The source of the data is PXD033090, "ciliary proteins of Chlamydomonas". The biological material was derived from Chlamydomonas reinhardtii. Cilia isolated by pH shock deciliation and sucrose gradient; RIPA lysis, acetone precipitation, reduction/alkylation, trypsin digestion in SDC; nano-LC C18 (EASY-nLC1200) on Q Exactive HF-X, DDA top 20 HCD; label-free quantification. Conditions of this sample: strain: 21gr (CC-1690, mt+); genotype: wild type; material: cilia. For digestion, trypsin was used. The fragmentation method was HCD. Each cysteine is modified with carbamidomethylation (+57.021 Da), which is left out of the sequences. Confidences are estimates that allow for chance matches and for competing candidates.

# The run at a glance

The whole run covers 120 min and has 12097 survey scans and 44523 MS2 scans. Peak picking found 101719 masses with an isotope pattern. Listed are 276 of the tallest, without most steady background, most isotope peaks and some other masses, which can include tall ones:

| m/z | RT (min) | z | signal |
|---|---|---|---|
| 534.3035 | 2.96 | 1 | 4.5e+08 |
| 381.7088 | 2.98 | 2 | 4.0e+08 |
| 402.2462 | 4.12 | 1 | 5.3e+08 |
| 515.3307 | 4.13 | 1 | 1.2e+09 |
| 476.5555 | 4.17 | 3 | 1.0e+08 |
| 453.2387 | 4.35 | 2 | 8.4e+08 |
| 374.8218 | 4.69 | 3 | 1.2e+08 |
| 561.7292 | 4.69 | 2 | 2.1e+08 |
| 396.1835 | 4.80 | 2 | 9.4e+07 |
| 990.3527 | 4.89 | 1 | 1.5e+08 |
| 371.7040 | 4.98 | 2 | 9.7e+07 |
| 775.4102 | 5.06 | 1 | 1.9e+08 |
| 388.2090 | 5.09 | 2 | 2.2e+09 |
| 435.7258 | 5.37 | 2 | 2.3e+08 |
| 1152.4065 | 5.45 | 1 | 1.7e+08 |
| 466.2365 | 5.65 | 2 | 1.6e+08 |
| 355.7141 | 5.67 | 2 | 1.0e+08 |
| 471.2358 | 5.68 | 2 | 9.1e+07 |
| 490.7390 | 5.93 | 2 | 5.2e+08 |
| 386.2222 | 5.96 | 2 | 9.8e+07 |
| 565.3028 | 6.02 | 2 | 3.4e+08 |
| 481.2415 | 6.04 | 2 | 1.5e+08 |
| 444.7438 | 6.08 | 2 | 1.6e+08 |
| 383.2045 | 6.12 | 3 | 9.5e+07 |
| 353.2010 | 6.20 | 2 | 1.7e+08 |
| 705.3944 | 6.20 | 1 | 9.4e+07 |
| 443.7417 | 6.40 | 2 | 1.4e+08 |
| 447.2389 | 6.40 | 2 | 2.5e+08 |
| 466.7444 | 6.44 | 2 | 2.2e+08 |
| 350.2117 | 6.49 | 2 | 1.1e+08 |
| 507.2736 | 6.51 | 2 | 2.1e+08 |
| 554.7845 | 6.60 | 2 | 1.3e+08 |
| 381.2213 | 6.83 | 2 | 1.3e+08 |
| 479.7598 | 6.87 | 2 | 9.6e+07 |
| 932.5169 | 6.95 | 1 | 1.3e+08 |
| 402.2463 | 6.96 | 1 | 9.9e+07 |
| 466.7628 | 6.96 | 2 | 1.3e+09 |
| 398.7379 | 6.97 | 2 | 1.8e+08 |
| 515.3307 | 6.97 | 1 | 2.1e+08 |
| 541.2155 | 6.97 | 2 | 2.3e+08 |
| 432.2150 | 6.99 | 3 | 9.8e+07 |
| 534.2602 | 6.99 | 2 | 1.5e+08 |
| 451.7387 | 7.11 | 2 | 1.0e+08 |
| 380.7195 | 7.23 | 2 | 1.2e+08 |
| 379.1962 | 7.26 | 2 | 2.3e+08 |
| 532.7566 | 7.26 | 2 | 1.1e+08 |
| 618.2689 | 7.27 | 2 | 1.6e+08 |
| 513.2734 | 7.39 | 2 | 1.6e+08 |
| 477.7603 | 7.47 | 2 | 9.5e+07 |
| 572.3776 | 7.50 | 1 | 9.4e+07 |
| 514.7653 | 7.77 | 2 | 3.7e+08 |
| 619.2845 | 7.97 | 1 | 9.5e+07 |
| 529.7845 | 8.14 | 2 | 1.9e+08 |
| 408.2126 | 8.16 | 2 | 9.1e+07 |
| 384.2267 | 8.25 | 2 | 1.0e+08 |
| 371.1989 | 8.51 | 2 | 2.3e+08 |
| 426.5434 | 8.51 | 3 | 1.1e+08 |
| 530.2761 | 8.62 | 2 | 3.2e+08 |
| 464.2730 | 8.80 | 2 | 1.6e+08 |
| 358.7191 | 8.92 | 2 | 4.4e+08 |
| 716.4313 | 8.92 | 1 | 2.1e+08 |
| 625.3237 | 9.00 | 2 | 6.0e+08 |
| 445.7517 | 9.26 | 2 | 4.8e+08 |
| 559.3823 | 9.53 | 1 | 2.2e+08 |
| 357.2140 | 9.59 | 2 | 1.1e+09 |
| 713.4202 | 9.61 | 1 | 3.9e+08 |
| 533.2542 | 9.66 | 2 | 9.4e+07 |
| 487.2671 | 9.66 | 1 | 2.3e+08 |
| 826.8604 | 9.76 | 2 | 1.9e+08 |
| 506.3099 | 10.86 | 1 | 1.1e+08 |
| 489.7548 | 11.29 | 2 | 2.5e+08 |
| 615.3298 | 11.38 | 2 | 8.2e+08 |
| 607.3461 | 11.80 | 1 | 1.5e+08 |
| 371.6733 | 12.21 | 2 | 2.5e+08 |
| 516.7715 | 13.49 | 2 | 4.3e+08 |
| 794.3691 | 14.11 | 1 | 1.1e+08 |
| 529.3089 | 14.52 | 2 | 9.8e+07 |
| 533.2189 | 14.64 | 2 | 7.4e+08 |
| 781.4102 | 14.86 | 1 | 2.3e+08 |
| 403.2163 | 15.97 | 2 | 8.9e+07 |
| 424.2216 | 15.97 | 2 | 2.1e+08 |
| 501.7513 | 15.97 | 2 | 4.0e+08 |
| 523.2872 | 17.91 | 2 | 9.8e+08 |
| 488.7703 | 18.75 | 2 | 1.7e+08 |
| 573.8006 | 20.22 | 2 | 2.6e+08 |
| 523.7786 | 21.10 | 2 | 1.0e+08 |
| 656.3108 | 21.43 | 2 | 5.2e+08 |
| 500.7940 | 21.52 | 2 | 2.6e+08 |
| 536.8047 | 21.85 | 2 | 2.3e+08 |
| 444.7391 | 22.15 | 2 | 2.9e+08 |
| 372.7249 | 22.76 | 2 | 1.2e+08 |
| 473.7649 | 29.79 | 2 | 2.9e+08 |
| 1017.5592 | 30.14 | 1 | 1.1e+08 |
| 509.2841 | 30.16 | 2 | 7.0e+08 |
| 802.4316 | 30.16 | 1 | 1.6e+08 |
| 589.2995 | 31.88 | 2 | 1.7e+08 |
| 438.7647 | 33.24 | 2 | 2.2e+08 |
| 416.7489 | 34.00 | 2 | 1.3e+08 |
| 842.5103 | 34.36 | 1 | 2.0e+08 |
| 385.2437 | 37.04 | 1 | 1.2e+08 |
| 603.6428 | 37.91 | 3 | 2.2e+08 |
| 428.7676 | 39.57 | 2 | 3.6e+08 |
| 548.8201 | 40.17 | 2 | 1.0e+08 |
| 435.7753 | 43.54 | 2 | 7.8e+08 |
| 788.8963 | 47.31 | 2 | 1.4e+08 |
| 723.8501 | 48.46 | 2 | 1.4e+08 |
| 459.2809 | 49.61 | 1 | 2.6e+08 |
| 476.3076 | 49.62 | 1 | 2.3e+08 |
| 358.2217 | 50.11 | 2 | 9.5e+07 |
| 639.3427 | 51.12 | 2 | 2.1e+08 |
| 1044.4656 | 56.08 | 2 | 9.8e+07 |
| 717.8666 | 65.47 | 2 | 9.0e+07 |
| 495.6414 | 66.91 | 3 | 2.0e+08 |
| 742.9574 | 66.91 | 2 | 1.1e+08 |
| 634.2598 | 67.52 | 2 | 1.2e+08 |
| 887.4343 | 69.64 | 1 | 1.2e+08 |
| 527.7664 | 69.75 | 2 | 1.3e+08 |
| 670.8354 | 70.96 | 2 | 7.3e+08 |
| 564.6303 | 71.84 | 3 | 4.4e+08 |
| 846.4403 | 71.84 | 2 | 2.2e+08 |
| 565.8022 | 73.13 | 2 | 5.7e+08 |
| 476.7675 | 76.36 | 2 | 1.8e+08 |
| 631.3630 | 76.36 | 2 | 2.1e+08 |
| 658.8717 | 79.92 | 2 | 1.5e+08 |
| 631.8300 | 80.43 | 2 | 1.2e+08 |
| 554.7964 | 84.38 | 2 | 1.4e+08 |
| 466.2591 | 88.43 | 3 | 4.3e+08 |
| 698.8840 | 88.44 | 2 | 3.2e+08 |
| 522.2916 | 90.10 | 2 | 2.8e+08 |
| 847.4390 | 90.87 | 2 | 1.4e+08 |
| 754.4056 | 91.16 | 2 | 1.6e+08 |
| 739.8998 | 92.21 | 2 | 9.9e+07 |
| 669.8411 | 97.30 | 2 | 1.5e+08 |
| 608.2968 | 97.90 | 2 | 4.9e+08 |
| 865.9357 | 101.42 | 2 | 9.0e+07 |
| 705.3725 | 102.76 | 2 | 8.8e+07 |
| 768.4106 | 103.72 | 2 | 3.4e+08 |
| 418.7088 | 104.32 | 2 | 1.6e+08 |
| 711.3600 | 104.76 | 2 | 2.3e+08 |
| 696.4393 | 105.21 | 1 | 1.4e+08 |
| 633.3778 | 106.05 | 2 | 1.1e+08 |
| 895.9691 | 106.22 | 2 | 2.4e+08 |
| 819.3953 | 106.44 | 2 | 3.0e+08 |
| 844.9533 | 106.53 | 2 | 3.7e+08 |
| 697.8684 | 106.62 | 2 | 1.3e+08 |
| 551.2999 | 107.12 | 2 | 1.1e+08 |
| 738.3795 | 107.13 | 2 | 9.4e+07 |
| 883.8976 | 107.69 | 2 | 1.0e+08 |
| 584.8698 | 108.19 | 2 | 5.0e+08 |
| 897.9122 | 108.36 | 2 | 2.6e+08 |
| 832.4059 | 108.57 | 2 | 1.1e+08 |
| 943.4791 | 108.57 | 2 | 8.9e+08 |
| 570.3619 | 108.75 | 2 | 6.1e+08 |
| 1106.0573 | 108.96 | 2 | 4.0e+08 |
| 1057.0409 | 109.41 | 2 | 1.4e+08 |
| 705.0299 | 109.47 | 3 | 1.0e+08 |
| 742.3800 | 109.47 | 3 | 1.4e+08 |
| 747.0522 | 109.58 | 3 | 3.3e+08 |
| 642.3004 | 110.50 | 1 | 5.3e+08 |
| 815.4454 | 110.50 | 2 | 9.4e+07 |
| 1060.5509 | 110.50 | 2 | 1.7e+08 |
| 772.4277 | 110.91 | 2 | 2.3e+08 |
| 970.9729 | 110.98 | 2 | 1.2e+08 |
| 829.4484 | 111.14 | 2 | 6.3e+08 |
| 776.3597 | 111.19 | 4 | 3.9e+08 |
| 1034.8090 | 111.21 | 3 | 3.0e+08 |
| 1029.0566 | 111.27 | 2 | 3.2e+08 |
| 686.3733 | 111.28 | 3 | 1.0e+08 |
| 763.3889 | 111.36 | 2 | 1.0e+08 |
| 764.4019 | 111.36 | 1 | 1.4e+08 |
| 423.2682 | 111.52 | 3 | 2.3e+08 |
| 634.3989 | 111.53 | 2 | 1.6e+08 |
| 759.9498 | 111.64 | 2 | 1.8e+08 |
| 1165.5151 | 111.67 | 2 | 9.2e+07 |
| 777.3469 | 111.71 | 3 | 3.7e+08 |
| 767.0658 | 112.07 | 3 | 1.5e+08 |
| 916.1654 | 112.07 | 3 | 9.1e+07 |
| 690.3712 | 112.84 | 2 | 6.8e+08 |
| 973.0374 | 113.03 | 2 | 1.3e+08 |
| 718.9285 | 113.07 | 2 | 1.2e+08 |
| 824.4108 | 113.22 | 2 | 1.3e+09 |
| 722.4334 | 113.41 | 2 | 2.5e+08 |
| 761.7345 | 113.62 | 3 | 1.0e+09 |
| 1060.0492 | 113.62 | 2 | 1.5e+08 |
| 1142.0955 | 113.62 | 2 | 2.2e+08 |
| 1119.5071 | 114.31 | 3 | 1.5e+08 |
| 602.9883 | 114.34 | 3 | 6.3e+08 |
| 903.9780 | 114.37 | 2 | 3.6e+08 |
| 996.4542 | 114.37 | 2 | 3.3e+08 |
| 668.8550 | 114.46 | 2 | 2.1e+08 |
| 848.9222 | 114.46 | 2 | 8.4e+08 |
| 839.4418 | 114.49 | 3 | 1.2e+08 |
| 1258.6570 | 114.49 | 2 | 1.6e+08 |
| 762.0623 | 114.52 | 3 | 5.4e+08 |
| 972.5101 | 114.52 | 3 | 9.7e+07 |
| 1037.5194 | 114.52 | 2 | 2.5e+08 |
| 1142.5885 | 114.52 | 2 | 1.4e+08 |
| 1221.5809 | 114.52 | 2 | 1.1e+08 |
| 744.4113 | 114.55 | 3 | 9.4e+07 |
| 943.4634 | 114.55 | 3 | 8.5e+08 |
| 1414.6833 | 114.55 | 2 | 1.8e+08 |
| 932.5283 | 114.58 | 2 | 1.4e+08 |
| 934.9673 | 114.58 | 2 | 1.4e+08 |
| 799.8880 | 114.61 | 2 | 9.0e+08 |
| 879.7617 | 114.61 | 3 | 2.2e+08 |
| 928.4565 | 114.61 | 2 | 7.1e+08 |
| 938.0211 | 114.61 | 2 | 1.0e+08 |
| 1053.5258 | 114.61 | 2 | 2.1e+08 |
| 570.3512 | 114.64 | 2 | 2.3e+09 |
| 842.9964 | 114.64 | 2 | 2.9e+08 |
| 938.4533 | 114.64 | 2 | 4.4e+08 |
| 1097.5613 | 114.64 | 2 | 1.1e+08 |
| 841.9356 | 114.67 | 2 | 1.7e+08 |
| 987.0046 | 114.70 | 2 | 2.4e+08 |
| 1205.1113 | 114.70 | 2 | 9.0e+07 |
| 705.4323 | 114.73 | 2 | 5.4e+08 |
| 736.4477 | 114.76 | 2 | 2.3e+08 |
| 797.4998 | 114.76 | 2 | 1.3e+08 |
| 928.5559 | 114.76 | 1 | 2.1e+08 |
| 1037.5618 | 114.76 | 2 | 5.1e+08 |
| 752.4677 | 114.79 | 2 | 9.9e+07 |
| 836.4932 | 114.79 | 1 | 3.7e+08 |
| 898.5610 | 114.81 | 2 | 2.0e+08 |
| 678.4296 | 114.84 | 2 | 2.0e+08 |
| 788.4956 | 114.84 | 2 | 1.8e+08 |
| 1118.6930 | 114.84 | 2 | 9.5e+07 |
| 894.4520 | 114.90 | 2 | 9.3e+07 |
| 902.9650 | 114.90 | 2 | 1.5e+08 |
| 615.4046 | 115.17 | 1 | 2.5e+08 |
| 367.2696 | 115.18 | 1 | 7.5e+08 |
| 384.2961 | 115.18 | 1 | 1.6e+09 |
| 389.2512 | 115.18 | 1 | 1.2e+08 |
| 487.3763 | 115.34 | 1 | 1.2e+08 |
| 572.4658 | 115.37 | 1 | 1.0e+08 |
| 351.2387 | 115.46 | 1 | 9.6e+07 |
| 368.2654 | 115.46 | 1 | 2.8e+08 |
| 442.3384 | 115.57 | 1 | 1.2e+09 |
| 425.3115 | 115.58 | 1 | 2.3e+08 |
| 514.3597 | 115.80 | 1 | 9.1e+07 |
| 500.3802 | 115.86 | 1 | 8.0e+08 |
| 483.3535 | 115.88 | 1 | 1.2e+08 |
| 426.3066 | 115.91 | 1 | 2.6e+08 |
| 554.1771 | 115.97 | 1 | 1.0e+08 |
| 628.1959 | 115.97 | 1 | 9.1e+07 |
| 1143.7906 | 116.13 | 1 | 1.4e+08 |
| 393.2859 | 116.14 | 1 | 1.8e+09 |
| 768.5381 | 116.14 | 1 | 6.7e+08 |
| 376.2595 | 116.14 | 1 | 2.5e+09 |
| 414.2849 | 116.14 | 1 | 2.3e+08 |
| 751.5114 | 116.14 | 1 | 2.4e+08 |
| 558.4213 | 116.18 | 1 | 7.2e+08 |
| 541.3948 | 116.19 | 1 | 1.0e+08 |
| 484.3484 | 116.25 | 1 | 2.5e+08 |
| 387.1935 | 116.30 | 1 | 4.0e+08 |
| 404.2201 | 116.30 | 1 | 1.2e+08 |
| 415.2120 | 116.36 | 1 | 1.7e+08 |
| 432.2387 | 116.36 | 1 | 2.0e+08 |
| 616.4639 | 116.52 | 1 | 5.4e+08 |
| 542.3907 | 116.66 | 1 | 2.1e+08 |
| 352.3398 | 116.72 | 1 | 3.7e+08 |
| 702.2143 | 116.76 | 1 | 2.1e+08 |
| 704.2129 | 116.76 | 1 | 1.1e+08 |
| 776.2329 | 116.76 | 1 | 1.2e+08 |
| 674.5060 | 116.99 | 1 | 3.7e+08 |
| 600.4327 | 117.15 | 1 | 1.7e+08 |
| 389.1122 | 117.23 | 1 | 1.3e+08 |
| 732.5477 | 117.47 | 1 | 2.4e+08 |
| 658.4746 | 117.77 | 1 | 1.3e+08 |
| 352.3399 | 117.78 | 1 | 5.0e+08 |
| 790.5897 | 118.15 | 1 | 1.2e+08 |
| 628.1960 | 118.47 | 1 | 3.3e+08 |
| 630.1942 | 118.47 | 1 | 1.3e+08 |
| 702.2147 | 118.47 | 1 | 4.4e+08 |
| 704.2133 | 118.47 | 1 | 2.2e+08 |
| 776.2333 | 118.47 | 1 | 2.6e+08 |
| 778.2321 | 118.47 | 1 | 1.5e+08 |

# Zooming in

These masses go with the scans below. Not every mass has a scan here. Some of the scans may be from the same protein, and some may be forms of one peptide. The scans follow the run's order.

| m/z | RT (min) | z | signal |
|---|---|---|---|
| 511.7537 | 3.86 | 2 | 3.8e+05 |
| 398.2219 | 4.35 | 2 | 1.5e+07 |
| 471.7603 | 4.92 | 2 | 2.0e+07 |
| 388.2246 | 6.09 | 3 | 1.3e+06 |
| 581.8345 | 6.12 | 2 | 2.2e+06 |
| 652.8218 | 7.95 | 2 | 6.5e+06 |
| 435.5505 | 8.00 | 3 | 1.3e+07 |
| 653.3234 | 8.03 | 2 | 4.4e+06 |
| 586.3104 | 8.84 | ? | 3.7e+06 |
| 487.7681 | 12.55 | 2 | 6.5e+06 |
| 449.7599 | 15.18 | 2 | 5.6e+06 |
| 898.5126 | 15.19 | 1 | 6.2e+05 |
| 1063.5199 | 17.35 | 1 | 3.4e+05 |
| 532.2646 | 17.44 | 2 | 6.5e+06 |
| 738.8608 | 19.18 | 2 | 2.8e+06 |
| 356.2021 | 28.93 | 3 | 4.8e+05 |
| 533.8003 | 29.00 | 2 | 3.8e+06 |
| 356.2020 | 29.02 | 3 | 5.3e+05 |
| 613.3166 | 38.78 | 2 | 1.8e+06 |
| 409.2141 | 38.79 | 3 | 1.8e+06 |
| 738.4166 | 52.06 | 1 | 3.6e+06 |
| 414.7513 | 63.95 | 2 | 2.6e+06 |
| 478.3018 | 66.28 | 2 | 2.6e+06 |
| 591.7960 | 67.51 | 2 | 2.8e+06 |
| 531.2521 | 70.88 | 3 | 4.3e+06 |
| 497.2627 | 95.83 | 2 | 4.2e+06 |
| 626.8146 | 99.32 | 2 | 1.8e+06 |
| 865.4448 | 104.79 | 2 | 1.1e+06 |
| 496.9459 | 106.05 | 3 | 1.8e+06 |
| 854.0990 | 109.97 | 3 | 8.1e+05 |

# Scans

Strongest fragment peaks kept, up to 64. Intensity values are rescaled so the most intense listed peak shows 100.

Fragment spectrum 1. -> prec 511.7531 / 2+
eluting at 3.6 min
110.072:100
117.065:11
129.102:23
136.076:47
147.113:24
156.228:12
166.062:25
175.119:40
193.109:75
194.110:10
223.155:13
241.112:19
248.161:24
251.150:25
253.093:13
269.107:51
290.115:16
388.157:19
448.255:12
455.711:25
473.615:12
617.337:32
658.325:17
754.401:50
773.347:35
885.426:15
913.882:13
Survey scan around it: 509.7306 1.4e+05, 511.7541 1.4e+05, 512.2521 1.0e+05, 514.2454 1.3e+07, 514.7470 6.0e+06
Top hit: HMHTGNLGR, secure
From: Central pair complex 1 (CPC1, Q6J4H1)
Matched peaks: 110.072 (H immonium), 175.119 (y1), 241.112 (a2), 269.107 (b2), 388.157 (b3-H2O), 617.337 (y6), 754.401 (y7), 773.347 (b7-H2O)

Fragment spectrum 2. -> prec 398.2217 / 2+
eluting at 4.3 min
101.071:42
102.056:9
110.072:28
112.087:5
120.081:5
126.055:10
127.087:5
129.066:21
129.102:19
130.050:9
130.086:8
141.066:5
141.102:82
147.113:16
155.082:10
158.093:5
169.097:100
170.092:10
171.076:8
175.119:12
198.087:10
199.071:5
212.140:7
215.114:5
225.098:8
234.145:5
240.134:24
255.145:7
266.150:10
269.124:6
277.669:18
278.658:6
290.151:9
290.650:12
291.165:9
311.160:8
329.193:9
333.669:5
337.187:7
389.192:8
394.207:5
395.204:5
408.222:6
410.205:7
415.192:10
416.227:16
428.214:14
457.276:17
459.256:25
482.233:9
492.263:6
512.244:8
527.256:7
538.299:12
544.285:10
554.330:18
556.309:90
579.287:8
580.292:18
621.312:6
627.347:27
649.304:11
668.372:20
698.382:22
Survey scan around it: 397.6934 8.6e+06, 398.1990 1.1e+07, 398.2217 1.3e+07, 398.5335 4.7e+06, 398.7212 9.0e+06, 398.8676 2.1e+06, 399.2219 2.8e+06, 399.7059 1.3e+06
Top hit: PAAPPAGSK, secure
From: Central pair complex 1 (CPC1, Q6J4H1)
Matched peaks: 101.071 (AG-CO internal), 129.066 (AG internal), 129.102 (y1-H2O), 130.086 (y1-NH3), 141.102 (a2), 147.113 (y1), 169.097 (b2), 212.140 (a3), 234.145 (y2), 240.134 (b3), 266.150 (APP internal), 278.658 (y6++), 291.165 (y3), 337.187 (b4), 410.205 (PPAGS internal), 416.227 (b5-H2O), 459.256 (y5), 538.299 (y6-H2O), 544.285 (b7-H2O), 556.309 (y6), 627.347 (y7), 698.382 (y8)

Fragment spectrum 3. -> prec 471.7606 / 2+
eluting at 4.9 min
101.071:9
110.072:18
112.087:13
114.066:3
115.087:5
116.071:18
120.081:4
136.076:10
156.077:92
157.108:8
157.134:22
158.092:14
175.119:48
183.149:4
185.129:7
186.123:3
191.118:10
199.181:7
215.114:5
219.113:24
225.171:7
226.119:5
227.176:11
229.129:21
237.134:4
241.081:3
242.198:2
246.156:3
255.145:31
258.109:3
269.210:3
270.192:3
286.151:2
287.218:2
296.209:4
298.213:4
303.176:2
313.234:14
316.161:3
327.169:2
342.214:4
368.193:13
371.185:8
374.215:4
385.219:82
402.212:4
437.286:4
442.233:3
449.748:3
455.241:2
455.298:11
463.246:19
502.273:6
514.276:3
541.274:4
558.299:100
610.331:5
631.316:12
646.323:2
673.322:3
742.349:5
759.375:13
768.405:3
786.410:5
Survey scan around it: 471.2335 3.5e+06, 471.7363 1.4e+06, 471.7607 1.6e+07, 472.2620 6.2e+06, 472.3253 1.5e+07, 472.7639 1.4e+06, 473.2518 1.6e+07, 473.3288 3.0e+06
Top hit: RLDPQTGR, secure
From: Central pair complex 1 (CPC1, Q6J4H1)
Matched peaks: 101.071 (Q immonium), 112.087 (R-NH3 immonium), 157.108 (y1-H2O), 158.092 (y1-NH3), 175.119 (y1), 215.114 (y2-NH3), 226.119 (PQ internal), 242.198 (a2), 270.192 (b2), 316.161 (y3-NH3), 368.193 (b3-NH3), 385.219 (b3), 463.246 (precursor-NH3++), 541.274 (y5-NH3), 558.299 (y5), 610.331 (b5), 673.322 (y6), 768.405 (b7), 786.410 (y7)

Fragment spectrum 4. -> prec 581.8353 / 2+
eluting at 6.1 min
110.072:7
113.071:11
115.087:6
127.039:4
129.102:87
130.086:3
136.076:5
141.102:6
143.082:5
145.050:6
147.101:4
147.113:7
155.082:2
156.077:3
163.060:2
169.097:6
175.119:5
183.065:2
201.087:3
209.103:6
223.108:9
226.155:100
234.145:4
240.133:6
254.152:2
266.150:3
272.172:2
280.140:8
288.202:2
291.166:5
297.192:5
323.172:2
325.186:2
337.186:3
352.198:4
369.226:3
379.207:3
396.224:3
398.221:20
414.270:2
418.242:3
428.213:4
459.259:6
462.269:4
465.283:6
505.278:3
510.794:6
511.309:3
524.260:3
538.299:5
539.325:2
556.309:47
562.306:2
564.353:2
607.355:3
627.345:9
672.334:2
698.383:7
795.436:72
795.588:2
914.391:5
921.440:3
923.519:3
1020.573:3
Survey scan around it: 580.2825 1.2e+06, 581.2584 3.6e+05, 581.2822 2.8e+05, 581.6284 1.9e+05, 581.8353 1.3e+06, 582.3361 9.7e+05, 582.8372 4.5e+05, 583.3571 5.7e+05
Compared with scan 2, this peptide measures about 367.23 Da heavier. The peaks in common include that scan's y1, y2, y3, y5, y6, y7 and y8. Shifted by that mass, divided by the ion's charge: that scan's b3 to 607.355 (b7 here), y6++ to 462.269 (y10++ here).
Top hit: AAPKPAAPPAGSK, secure
From: Central pair complex 1 (CPC1, Q6J4H1)
Matched peaks: 115.087 (a2), 129.102 (y1-H2O), 130.086 (y1-NH3), 143.082 (b2), 147.113 (y1), 234.145 (y2), 240.133 (b3), 266.150 (APP internal), 291.166 (y3), 297.192 (APK internal), 323.172 (PPAG internal), 337.186 (PAAP internal), 398.221 (y9++), 459.259 (y5), 462.269 (y10++), 465.283 (b5), 505.278 (PAAPPA internal), 510.794 (y11++), 538.299 (y6-H2O), 556.309 (y6), 607.355 (b7), 627.345 (y7), 698.383 (y8), 795.436 (y9)

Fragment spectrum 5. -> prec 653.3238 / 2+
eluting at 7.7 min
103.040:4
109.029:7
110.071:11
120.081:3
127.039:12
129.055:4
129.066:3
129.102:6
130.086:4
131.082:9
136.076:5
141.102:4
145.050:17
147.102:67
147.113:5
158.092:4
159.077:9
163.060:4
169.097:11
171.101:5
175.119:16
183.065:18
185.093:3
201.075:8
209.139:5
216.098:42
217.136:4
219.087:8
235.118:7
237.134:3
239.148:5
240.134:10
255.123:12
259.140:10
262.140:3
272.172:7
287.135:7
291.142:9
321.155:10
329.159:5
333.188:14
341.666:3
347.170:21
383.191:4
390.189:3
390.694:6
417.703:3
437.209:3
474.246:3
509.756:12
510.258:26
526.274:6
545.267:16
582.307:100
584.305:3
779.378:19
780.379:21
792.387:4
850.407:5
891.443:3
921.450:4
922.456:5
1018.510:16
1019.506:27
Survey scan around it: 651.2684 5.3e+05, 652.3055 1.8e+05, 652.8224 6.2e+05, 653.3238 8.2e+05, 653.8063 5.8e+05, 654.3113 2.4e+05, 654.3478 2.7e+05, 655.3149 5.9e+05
Top hit: SAGAPAAPHPDTGR isolated at M+1, secure
From: Central pair complex 1 (CPC1, Q6J4H1)
Matched peaks: 110.071 (H immonium), 131.082 (a2), 158.092 (y1-NH3), 159.077 (b2), 175.119 (y1), 216.098 (b3), 240.134 (APA internal), 259.140 (a4), 287.135 (b4), 333.188 (y3), 390.189 (y7++), 390.694 (y7++ isotope), 437.209 (b6-H2O), 474.246 (PAAPH internal), 509.756 (y10++), 510.258 (y10++ isotope), 545.267 (y5), 779.378 (y7), 780.379 (y7 isotope), 921.450 (y9), 922.456 (y9 isotope), 1018.510 (y10), 1019.506 (y10 isotope)

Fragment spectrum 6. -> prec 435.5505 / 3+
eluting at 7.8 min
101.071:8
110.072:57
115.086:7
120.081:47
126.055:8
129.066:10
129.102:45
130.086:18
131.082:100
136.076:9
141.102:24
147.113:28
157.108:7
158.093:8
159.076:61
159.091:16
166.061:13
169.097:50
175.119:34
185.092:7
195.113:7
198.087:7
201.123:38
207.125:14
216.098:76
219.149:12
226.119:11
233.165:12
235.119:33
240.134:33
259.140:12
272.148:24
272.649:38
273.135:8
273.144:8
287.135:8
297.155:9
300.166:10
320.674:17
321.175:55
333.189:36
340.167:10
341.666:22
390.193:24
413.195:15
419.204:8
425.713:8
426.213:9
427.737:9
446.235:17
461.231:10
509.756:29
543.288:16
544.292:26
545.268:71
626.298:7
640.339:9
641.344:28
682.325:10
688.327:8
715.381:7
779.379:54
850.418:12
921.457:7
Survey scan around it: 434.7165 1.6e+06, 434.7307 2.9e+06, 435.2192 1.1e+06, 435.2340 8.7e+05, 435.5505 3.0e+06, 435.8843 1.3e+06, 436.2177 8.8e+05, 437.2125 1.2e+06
Top hit: SAGAPAAPHPDTGR, secure
From: Central pair complex 1 (CPC1, Q6J4H1)
Matched peaks: 101.071 (AG-CO internal), 110.072 (H immonium), 129.066 (AG internal), 131.082 (a2), 141.102 (AP-CO internal), 157.108 (y1-H2O), 158.093 (y1-NH3), 159.076 (b2), 169.097 (AP internal), 175.119 (y1), 198.087 (b3-H2O), 207.125 (PH-CO internal), 216.098 (b3), 226.119 (GAP internal), 235.119 (PH internal), 240.134 (APA internal), 259.140 (a4), 273.135 (y5++), 287.135 (b4), 297.155 (AGAP internal), 333.189 (y3), 341.666 (y6++), 390.193 (y7++), 425.713 (y8++), 426.213 (y8++ isotope), 461.231 (y9++), 509.756 (y10++), 545.268 (y5), 682.325 (y6), 779.379 (y7), 850.418 (y8), 921.457 (y9)

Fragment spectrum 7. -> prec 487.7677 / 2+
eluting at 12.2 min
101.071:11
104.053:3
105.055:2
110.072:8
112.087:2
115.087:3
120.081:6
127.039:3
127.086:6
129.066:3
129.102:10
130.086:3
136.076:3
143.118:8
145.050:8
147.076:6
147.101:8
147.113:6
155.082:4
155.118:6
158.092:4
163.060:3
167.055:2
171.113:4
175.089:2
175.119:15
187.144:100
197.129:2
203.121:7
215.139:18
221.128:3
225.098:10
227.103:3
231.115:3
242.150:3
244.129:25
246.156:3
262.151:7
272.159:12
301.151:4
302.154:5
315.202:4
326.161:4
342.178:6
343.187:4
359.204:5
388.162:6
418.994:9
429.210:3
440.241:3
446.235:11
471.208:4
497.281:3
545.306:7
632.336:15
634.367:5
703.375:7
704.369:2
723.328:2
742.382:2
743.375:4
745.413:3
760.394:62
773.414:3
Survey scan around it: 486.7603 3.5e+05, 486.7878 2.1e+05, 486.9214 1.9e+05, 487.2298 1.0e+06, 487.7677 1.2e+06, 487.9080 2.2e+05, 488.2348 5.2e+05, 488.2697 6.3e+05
Top hit: TLGASVSPSR, secure
From: Central pair complex 1 (CPC1, Q6J4H1)
Matched peaks: 101.071 (GA-CO internal), 112.087 (R-NH3 immonium), 129.066 (GA internal), 143.118 (LG-CO internal), 158.092 (y1-NH3), 171.113 (LG internal), 175.119 (y1), 187.144 (a2), 197.129 (b2-H2O), 215.139 (b2), 242.150 (LGA internal), 262.151 (y2), 272.159 (b3), 342.178 (y3-NH3), 343.187 (y7-H2O++), 359.204 (y3), 429.210 (y4-NH3), 446.235 (y4), 545.306 (y5), 632.336 (y6), 703.375 (y7), 742.382 (y8-H2O), 743.375 (y8-NH3), 760.394 (y8)

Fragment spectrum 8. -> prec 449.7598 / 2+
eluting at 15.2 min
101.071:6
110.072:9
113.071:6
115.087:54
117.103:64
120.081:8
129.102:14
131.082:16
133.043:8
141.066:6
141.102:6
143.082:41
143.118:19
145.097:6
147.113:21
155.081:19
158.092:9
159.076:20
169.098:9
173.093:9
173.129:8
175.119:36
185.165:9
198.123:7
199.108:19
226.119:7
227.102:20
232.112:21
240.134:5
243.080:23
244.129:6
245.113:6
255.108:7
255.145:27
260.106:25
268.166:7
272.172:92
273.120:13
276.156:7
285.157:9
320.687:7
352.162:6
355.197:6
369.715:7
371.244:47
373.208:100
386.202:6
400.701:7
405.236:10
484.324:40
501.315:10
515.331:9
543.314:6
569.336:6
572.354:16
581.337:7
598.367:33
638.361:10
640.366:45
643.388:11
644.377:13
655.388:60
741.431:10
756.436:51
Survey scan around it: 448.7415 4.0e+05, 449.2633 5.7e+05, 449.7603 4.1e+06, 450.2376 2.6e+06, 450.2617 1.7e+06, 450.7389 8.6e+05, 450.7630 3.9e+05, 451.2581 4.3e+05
Top hit: AATGNLVPR, secure
From: Central pair complex 1 (CPC1, Q6J4H1)
Matched peaks: 115.087 (a2), 131.082 (TG-CO internal), 141.066 (TG-H2O internal), 143.082 (b2), 145.097 (AT-CO internal), 155.081 (AT-H2O internal), 158.092 (y1-NH3), 159.076 (TG internal), 173.093 (AT internal), 175.119 (y1), 226.119 (b3-H2O), 244.129 (b3), 255.108 (TGN-H2O internal), 255.145 (y2-NH3), 272.172 (y2), 273.120 (TGN internal), 285.157 (GNL internal), 369.715 (y7-H2O++), 371.244 (y3), 386.202 (TGNL internal), 405.236 (y8-H2O++), 484.324 (y4), 581.337 (y5-NH3), 598.367 (y5), 638.361 (y6-NH3), 655.388 (y6), 756.436 (y7)

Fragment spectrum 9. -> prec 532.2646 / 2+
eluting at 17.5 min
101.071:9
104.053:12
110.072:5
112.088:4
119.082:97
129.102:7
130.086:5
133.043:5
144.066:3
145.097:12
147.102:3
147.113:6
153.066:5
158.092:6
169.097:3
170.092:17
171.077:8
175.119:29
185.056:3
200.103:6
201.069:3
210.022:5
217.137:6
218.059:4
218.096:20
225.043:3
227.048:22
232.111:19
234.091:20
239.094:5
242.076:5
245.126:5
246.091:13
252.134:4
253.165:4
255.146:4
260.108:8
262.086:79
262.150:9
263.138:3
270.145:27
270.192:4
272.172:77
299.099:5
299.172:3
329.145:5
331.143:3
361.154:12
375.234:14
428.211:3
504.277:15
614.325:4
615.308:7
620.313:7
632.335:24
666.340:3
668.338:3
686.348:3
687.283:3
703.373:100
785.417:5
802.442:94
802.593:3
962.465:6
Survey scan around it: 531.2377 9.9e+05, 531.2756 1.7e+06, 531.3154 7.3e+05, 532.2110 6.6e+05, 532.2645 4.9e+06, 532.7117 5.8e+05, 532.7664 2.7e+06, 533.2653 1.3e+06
Top hit: TCVAQELSR, secure
From: Central pair complex 1 (CPC1, Q6J4H1)
Matched peaks: 101.071 (Q immonium), 112.088 (R-NH3 immonium), 133.043 (C(cam) immonium), 158.092 (y1-NH3), 175.119 (y1), 200.103 (AQ internal), 232.111 (CV-CO internal), 234.091 (a2), 245.126 (y2-NH3), 260.108 (CV internal), 262.086 (b2), 262.150 (y2), 299.172 (VAQ internal), 329.145 (AQE internal), 331.143 (CVA internal), 361.154 (b3), 375.234 (y3), 428.211 (VAQE internal), 504.277 (y4), 614.325 (y5-H2O), 615.308 (y5-NH3), 632.335 (y5), 686.348 (y6-NH3), 703.373 (y6), 785.417 (y7-NH3), 802.442 (y7), 962.465 (y8)

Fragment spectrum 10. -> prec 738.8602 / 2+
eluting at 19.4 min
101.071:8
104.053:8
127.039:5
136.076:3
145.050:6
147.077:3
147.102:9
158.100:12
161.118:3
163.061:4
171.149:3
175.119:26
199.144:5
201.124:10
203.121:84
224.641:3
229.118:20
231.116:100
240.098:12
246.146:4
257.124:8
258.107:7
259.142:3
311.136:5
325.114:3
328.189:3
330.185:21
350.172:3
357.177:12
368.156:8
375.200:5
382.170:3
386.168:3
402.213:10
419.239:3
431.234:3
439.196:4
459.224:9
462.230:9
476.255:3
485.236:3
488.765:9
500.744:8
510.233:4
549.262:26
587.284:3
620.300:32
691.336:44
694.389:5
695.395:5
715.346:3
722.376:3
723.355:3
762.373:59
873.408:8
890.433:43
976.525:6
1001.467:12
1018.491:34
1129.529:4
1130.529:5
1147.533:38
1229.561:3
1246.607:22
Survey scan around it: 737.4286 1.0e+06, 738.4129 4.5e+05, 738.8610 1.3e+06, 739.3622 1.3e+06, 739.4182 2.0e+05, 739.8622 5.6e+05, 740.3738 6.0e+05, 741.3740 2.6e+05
Top hit: MVVEQQAAASSAER, secure
From: Central pair complex 1 (CPC1, Q6J4H1)
Matched peaks: 101.071 (Q immonium), 104.053 (M immonium), 171.149 (VV-CO internal), 175.119 (y1), 199.144 (VV internal), 201.124 (VE-CO internal), 203.121 (a2), 229.118 (VE internal), 231.116 (b2), 240.098 (EQ-H2O internal), 257.124 (QQ internal), 258.107 (EQ internal), 328.189 (VVE internal), 330.185 (b3), 357.177 (VEQ internal), 368.156 (EQQ-H2O internal), 375.200 (y3), 386.168 (EQQ internal), 431.234 (a4), 459.224 (b4), 462.230 (y4), 485.236 (VEQQ internal), 500.744 (y10-H2O++), 549.262 (y5), 587.284 (b5), 620.300 (y6), 691.336 (y7), 715.346 (b6), 762.373 (y8), 873.408 (y9-NH3), 890.433 (y9), 1001.467 (y10-NH3), 1018.491 (y10), 1129.529 (y11-H2O), 1130.529 (y11-H2O isotope), 1147.533 (y11), 1246.607 (y12)

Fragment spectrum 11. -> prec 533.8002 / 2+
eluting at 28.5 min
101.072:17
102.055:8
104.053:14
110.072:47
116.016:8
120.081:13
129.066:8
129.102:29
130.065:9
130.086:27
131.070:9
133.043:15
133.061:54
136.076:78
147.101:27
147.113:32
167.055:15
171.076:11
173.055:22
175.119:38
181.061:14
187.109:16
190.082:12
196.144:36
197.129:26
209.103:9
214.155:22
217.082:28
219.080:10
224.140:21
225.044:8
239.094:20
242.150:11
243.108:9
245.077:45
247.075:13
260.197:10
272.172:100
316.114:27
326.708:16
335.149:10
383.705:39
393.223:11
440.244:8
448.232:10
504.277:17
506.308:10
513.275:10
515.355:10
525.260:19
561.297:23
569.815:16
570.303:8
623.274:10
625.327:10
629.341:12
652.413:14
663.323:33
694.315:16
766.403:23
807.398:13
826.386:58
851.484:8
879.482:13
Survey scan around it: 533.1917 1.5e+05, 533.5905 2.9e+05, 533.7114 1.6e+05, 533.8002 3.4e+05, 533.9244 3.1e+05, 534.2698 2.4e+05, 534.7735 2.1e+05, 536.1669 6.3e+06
Top hit: DEAVHAALLK, secure
From: Central pair complex 1 (CPC1, Q6J4H1)
Matched peaks: 102.055 (E immonium), 110.072 (H immonium), 129.102 (y1-H2O), 130.086 (y1-NH3), 147.113 (y1), 217.082 (a2), 245.077 (b2), 260.197 (y2), 316.114 (b3), 326.708 (y6++), 393.223 (HAAL internal), 515.355 (y5), 623.274 (b6), 652.413 (y6), 694.315 (b7), 807.398 (b8)

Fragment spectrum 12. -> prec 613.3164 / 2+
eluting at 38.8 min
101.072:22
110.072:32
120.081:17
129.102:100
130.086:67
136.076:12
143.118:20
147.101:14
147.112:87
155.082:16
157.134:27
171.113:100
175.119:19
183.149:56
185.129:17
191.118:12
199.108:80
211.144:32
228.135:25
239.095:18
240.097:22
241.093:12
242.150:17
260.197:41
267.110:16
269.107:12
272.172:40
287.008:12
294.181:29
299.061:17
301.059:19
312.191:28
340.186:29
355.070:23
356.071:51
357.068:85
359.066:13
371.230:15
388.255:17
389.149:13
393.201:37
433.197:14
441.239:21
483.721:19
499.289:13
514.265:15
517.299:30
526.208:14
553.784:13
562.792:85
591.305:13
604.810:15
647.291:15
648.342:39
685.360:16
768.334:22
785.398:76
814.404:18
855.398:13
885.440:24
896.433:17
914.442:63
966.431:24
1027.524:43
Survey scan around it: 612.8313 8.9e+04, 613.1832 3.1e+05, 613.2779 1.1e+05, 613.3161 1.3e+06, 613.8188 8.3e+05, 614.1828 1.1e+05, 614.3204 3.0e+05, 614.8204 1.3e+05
Top hit: TPLEHMEQLK, secure
From: Central pair complex 1 (CPC1, Q6J4H1)
Matched peaks: 101.072 (Q immonium), 110.072 (H immonium), 129.102 (y1-H2O), 130.086 (y1-NH3), 147.112 (y1), 171.113 (a2), 183.149 (PL-CO internal), 199.108 (b2), 211.144 (PL internal), 242.150 (QL internal), 260.197 (y2), 267.110 (EH internal), 269.107 (HM internal), 294.181 (b3-H2O), 312.191 (b3), 340.186 (PLE internal), 371.230 (y3-NH3), 388.255 (y3), 389.149 (MEQ internal), 393.201 (y6++), 441.239 (b4), 483.721 (b8++), 499.289 (y4-H2O), 514.265 (y8++), 517.299 (y4), 526.208 (HMEQ internal), 553.784 (y9-H2O++), 562.792 (y9++), 648.342 (y5), 785.398 (y6), 896.433 (y7-H2O), 914.442 (y7), 966.431 (b8), 1027.524 (y8)

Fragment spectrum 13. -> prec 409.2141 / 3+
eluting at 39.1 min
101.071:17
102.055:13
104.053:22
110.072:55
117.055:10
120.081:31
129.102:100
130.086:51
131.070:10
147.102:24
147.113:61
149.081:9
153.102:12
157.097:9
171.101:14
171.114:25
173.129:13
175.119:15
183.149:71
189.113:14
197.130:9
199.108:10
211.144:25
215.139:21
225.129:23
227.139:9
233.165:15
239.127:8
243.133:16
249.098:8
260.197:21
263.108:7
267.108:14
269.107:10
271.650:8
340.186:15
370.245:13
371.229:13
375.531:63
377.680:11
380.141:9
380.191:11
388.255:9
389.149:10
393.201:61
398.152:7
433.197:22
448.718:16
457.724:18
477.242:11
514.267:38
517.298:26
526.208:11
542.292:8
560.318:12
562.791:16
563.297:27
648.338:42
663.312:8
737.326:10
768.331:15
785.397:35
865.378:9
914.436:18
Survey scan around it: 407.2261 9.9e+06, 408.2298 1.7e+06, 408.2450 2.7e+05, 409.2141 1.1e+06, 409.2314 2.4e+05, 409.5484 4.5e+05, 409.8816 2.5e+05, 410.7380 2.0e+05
Same neutral mass as scan 12, at another charge and at about the same time. Recurring here: that scan's y3, y4, y5, y6, y6++, y7, y8++ and y9++.
Top hit: TPLEHMEQLK, secure
From: Central pair complex 1 (CPC1, Q6J4H1)
Matched peaks: 101.071 (Q immonium), 102.055 (E immonium), 104.053 (M immonium), 110.072 (H immonium), 129.102 (y1-H2O), 130.086 (y1-NH3), 147.113 (y1), 171.114 (a2), 199.108 (b2), 260.197 (y2), 340.186 (PLE internal), 370.245 (y3-H2O), 371.229 (y3-NH3), 375.531 (y9+++), 380.141 (EHM-H2O internal), 380.191 (LEH internal), 388.255 (y3), 389.149 (MEQ internal), 393.201 (y6++), 398.152 (EHM internal), 448.718 (y7-H2O++), 457.724 (y7++), 477.242 (PLEH internal), 514.267 (y8++), 517.298 (y4), 526.208 (HMEQ internal), 562.791 (y9++), 648.338 (y5), 737.326 (PLEHME internal), 785.397 (y6), 914.436 (y7)

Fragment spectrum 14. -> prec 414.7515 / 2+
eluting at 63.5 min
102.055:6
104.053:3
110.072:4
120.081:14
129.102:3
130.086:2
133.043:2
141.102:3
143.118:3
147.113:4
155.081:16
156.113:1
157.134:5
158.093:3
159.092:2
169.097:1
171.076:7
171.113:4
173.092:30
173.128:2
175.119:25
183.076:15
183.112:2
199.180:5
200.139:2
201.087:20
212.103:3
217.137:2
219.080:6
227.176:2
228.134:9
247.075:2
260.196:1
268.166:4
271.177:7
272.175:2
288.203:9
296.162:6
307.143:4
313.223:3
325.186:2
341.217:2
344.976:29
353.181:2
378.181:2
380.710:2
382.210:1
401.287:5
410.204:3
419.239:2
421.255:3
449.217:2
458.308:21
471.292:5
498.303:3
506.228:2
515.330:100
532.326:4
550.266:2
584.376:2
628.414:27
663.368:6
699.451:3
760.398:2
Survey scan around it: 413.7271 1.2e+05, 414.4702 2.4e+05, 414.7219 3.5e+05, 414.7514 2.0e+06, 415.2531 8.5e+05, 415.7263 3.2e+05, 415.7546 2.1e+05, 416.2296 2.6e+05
Top hit: EALGGLLR, secure
From: Central pair complex 1 (CPC1, Q6J4H1)
Matched peaks: 102.055 (a1), 143.118 (LG-CO internal), 158.093 (y1-NH3), 171.113 (LG internal), 173.092 (a2), 175.119 (y1), 183.076 (b2-H2O), 199.180 (LL-CO internal), 201.087 (b2), 227.176 (LL internal), 228.134 (LGG internal), 271.177 (y2-NH3), 288.203 (y2), 296.162 (b3-H2O), 341.217 (LGGL internal), 353.181 (b4-H2O), 401.287 (y3), 410.204 (b5-H2O), 458.308 (y4), 498.303 (y5-NH3), 515.330 (y5), 628.414 (y6), 699.451 (y7)

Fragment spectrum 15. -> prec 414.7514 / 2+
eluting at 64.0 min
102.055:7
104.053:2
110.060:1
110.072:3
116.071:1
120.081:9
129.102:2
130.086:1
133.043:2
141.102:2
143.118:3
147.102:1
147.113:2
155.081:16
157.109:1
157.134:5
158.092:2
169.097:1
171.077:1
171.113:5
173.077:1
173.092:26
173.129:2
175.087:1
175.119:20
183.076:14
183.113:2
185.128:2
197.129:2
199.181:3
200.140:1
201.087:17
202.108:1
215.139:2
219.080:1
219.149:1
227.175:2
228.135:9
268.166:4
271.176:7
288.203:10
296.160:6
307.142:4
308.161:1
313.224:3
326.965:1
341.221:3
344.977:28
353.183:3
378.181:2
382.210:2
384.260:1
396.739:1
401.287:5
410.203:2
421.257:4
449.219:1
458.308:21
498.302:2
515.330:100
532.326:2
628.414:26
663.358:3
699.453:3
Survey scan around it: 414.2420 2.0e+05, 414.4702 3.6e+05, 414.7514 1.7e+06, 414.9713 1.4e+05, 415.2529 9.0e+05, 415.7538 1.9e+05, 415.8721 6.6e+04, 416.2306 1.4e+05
Same precursor as scan 14. The peaks in common include scan 14's b2, y1, y2, y3, y4, y5, y6 and y7.
Top hit: EALGGLLR, secure
From: Central pair complex 1 (CPC1, Q6J4H1)
Matched peaks: 102.055 (a1), 143.118 (LG-CO internal), 157.109 (y1-H2O), 157.134 (AL-CO internal), 158.092 (y1-NH3), 171.113 (LG internal), 173.092 (a2), 175.119 (y1), 183.076 (b2-H2O), 185.128 (AL internal), 199.181 (LL-CO internal), 201.087 (b2), 227.175 (LL internal), 228.135 (LGG internal), 271.176 (y2-NH3), 288.203 (y2), 296.160 (b3-H2O), 341.221 (LGGL internal), 353.183 (b4-H2O), 384.260 (y3-NH3), 401.287 (y3), 410.203 (b5-H2O), 458.308 (y4), 498.302 (y5-NH3), 515.330 (y5), 628.414 (y6), 699.453 (y7)

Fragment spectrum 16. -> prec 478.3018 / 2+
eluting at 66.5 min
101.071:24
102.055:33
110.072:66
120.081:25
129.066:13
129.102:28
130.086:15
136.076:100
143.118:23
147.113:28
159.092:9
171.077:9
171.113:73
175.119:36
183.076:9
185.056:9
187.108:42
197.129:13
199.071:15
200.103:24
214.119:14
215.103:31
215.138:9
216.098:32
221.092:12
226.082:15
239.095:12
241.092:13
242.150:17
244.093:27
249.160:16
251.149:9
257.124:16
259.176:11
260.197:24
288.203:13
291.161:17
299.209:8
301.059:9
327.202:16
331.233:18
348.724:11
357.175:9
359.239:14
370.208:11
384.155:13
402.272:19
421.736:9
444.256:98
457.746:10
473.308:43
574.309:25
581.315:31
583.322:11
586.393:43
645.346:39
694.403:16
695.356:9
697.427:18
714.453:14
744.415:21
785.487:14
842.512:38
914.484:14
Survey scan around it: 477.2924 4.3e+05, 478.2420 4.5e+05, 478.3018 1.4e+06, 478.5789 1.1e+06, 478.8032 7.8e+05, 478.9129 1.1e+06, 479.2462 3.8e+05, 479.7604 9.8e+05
Top hit: LGAQIAAALK, secure
From: Central pair complex 1 (CPC1, Q6J4H1)
Matched peaks: 101.071 (Q immonium), 129.102 (y1-H2O), 130.086 (y1-NH3), 143.118 (a2), 147.113 (y1), 171.113 (b2), 214.119 (AAA internal), 242.150 (b3), 257.124 (GAQ internal), 260.197 (y2), 327.202 (IAAA internal), 331.233 (y3), 370.208 (b4), 402.272 (y4), 473.308 (y5), 586.393 (y6), 697.427 (y7-NH3), 714.453 (y7), 785.487 (y8), 842.512 (y9)
Likely co-fragmented peptide: NELYGYLHPATR/3 at m/z 478.58, with 175.119 (y1), 244.093 (b2), 357.175 (b3), 444.256 (y4), 581.315 (y5), 694.403 (y6), 914.484 (y8)

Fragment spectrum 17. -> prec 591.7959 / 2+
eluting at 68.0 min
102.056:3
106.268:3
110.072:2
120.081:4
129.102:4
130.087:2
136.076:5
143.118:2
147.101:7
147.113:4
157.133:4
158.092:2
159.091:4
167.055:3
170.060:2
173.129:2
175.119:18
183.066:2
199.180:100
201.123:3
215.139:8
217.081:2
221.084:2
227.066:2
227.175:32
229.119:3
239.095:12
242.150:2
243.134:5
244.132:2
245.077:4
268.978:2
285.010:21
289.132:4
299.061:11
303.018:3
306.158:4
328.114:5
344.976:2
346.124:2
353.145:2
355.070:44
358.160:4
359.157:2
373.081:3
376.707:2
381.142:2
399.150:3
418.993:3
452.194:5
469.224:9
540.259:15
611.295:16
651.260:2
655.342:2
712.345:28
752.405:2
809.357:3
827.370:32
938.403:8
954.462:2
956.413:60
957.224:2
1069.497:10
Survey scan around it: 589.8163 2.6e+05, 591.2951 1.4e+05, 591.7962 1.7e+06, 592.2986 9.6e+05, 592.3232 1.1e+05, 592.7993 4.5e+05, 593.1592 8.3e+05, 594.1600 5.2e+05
Top hit: LLEDTAAYMR, secure
From: Central pair complex 1 (CPC1, Q6J4H1)
Matched peaks: 102.056 (E immonium), 136.076 (Y immonium), 158.092 (y1-NH3), 175.119 (y1), 199.180 (a2), 215.139 (LE-CO internal), 217.081 (DT internal), 227.066 (ED-H2O internal), 227.175 (b2), 243.134 (LE internal), 245.077 (ED internal), 289.132 (y2-NH3), 306.158 (y2), 328.114 (EDT-H2O internal), 346.124 (EDT internal), 358.160 (LED internal), 359.157 (DTAA internal), 452.194 (y3-NH3), 469.224 (y3), 540.259 (y4), 611.295 (y5), 712.345 (y6), 809.357 (y7-H2O), 827.370 (y7), 938.403 (y8-H2O), 956.413 (y8), 1069.497 (y9)

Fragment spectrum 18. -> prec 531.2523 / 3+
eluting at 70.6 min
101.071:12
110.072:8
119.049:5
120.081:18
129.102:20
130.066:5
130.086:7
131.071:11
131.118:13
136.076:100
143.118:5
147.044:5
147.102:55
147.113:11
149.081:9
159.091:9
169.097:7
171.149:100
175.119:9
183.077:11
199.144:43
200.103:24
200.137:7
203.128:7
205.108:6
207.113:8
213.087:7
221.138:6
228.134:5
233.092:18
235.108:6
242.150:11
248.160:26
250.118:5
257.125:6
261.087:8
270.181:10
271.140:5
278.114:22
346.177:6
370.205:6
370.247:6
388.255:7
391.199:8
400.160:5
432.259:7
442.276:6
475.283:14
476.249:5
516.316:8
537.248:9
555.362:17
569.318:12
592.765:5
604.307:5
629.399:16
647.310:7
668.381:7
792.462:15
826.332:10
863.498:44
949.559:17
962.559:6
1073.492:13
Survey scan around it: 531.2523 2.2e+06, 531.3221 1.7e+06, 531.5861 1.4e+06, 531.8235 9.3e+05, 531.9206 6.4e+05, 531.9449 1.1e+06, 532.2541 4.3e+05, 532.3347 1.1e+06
Top hit: YNLQPDVDHFDTK, secure
From: Central pair complex 1 (CPC1, Q6J4H1)
Matched peaks: 101.071 (Q immonium), 110.072 (H immonium), 120.081 (F immonium), 129.102 (y1-H2O), 130.086 (y1-NH3), 136.076 (Y immonium), 147.113 (y1), 248.160 (y2), 250.118 (a2), 261.087 (b2-NH3), 278.114 (b2), 391.199 (b3), 400.160 (DHF internal), 537.248 (y9++), 592.765 (y10-NH3++), 647.310 (y5), 1073.492 (y9)

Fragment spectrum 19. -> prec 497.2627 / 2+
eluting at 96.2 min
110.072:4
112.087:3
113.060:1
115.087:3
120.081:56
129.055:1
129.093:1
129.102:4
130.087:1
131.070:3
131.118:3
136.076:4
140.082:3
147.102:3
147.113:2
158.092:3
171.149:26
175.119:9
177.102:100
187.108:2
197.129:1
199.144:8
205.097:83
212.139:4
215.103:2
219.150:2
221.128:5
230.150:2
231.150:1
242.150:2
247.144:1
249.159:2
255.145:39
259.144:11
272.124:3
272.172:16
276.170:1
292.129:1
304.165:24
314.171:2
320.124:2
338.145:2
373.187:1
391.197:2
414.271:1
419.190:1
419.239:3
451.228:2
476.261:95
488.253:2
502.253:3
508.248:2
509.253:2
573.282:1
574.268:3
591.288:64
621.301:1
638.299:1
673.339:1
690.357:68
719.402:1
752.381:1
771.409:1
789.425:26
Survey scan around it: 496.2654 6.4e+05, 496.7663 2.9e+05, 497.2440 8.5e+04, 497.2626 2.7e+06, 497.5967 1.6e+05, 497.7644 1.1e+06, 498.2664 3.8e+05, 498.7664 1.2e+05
Top hit: GFVVDGFPR, secure
From: Central pair complex 1 (CPC1, Q6J4H1)
Matched peaks: 112.087 (R-NH3 immonium), 120.081 (F immonium), 158.092 (y1-NH3), 171.149 (VV-CO internal), 175.119 (y1), 177.102 (a2), 187.108 (VD-CO internal), 199.144 (VV internal), 205.097 (b2), 215.103 (VD internal), 219.150 (FV-CO internal), 247.144 (FV internal), 255.145 (y2-NH3), 272.124 (VDG internal), 272.172 (y2), 276.170 (a3), 304.165 (b3), 314.171 (VVD internal), 320.124 (DGF internal), 419.190 (VDGF internal), 419.239 (y3), 476.261 (y4), 488.253 (precursor-H2O++), 573.282 (y5-H2O), 591.288 (y5), 690.357 (y6), 771.409 (y7-H2O), 789.425 (y7)

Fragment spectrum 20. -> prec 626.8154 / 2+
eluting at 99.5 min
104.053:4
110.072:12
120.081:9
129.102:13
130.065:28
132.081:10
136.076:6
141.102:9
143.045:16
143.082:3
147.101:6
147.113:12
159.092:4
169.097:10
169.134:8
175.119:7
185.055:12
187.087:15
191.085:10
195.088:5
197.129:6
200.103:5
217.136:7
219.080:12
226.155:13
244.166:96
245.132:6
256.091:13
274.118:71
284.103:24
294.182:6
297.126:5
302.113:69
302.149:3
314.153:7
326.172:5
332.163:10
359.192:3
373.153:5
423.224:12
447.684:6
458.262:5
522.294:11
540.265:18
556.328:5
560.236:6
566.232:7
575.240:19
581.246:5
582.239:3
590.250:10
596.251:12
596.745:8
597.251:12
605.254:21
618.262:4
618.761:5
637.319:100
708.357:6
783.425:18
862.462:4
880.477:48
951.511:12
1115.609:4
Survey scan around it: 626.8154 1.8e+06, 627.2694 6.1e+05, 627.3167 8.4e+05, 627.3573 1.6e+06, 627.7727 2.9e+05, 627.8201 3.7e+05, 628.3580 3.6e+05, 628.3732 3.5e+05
Top hit: DWAPPVEVDPK, secure
From: Central pair complex 1 (CPC1, Q6J4H1)
Matched peaks: 129.102 (y1-H2O), 141.102 (AP-CO internal), 147.113 (y1), 159.092 (W immonium), 169.097 (AP internal), 169.134 (PV-CO internal), 197.129 (PV internal), 226.155 (y2-H2O), 244.166 (y2), 274.118 (a2), 284.103 (b2-H2O), 294.182 (PPV internal), 302.113 (b2), 326.172 (PVE internal), 359.192 (y3), 373.153 (b3), 423.224 (PPVE internal), 458.262 (y4), 522.294 (PPVEV internal), 540.265 (PVEVD internal), 637.319 (PPVEVD internal), 783.425 (y7), 862.462 (y8-H2O), 880.477 (y8), 951.511 (y9)

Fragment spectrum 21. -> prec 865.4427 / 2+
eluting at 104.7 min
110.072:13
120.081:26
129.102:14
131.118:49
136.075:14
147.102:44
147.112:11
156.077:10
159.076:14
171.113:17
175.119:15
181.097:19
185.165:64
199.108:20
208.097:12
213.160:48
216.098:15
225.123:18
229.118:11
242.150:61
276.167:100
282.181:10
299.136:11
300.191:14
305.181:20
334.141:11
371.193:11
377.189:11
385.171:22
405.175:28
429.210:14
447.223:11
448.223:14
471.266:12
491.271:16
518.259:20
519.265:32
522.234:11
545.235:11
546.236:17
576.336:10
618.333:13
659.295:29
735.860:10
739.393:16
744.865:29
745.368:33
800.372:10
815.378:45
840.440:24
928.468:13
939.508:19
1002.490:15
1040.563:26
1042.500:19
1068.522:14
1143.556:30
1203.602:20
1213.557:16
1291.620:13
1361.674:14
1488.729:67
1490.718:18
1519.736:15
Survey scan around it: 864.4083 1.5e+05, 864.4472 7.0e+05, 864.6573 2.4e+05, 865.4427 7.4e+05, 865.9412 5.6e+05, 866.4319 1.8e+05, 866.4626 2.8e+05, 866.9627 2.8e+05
Top hit: LQPTFTNLGVHMDTR, secure
From: Central pair complex 1 (CPC1, Q6J4H1)
Matched peaks: 110.072 (H immonium), 120.081 (F immonium), 175.119 (y1), 225.123 (b2-NH3), 242.150 (b2), 276.167 (y2), 447.223 (PTFT internal), 522.234 (y4), 659.295 (y5), 735.860 (y13-H2O++), 744.865 (y13++), 745.368 (y13++ isotope), 815.378 (y7), 928.468 (y8), 1042.500 (y9), 1143.556 (y10), 1488.729 (y13)

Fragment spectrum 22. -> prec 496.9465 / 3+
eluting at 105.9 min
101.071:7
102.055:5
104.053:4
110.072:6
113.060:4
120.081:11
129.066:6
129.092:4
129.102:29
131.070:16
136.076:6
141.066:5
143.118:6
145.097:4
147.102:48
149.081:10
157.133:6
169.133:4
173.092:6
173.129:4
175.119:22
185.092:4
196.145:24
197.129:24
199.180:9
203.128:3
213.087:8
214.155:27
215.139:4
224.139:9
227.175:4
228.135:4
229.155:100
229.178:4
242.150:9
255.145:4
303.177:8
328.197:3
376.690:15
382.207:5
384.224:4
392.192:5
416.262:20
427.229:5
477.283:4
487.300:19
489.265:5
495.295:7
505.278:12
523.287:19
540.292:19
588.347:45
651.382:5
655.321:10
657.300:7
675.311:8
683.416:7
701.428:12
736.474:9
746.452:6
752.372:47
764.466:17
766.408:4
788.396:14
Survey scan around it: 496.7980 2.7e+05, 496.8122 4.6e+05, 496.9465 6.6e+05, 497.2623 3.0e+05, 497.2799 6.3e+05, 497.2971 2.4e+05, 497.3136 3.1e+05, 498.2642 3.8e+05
Top hit: KAQMESLLTALQR, secure
From: Central pair complex 1 (CPC1, Q6J4H1)
Matched peaks: 101.071 (Q immonium), 102.055 (E immonium), 104.053 (M immonium), 175.119 (y1), 303.177 (y2), 328.197 (b3), 416.262 (y3), 487.300 (y4), 588.347 (y5), 657.300 (b6-H2O), 675.311 (b6), 683.416 (y6-H2O), 701.428 (y6), 788.396 (b7)

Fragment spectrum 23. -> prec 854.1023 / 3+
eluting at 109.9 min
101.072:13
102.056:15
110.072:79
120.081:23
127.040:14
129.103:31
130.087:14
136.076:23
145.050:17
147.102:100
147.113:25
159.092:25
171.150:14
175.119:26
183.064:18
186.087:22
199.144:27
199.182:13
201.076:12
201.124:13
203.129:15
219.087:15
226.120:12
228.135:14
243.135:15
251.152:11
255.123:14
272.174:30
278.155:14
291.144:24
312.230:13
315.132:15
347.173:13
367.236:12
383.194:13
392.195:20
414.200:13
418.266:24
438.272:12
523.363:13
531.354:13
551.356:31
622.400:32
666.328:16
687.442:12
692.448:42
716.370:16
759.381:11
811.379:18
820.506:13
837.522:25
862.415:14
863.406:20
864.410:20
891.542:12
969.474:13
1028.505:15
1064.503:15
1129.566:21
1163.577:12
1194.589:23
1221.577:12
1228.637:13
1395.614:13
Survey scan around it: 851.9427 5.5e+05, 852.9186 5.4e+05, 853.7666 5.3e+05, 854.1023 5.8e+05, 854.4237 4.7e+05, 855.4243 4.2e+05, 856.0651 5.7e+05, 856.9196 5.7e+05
Top hit: LEELHHAALDVHGGIDAFEINMK isolated at M+1, probable
From: Central pair complex 1 (CPC1, Q6J4H1)
Matched peaks: 102.056 (E immonium), 110.072 (H immonium), 120.081 (F immonium), 129.103 (y1-H2O), 130.087 (y1-NH3), 147.113 (y1), 228.135 (GGI internal), 243.135 (b2), 278.155 (y2), 392.195 (y3), 666.328 (y12++), 759.381 (b6), 969.474 (y18++), 1129.566 (b10), 1194.589 (y11), 1228.637 (b11)

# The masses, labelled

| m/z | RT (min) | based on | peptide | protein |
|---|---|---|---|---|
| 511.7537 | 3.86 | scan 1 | HMHTGNLGR | CPC1 |
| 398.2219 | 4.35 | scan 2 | PAAPPAGSK | CPC1 |
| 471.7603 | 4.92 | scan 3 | RLDPQTGR | CPC1 |
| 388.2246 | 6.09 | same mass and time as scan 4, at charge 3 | AAPKPAAPPAGSK | CPC1 |
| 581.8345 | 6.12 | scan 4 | AAPKPAAPPAGSK | CPC1 |
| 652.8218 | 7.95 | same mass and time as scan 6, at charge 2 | SAGAPAAPHPDTGR | CPC1 |
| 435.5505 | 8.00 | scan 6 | SAGAPAAPHPDTGR | CPC1 |
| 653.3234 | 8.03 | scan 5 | SAGAPAAPHPDTGR isolated at M+1 | CPC1 |
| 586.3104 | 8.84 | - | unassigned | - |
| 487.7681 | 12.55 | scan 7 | TLGASVSPSR | CPC1 |
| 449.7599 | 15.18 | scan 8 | AATGNLVPR | CPC1 |
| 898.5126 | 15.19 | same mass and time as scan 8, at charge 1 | AATGNLVPR | CPC1 |
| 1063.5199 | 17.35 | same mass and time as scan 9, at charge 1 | TCVAQELSR | CPC1 |
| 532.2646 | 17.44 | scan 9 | TCVAQELSR | CPC1 |
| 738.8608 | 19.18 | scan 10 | MVVEQQAAASSAER | CPC1 |
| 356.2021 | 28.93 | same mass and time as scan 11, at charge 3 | DEAVHAALLK | CPC1 |
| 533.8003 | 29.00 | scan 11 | DEAVHAALLK | CPC1 |
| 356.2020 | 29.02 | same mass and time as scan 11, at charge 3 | DEAVHAALLK | CPC1 |
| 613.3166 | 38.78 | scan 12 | TPLEHMEQLK | CPC1 |
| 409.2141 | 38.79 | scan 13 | TPLEHMEQLK | CPC1 |
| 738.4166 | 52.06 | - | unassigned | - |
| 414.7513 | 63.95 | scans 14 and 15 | EALGGLLR | CPC1 |
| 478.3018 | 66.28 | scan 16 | LGAQIAAALK | CPC1 |
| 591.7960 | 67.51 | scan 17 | LLEDTAAYMR | CPC1 |
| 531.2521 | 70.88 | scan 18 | YNLQPDVDHFDTK | CPC1 |
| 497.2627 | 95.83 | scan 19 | GFVVDGFPR | CPC1 |
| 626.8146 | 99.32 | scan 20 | DWAPPVEVDPK | CPC1 |
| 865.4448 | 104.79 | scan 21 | LQPTFTNLGVHMDTR | CPC1 |
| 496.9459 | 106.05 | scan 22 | KAQMESLLTALQR | CPC1 |
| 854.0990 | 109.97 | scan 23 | LEELHHAALDVHGGIDAFEINMK isolated at M+1 | CPC1 |

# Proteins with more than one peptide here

- Scans 1, 2, 3, 4, 5, 6, 7, 8, 9, 10, 11, 12, 13, 14, 15, 16, 17, 18, 19, 20, 21, 22 and 23: 20 peptides of Central pair complex 1 (CPC1, Q6J4H1). These scans cover residues 38-50, 63-77, 111-129, 185-192, 226-235, 260-282, 304-313, 322-331, 354-380, 488-496, 607-615, 690-699, 722-732, 737-772 and 843-850 of its 1929 residues.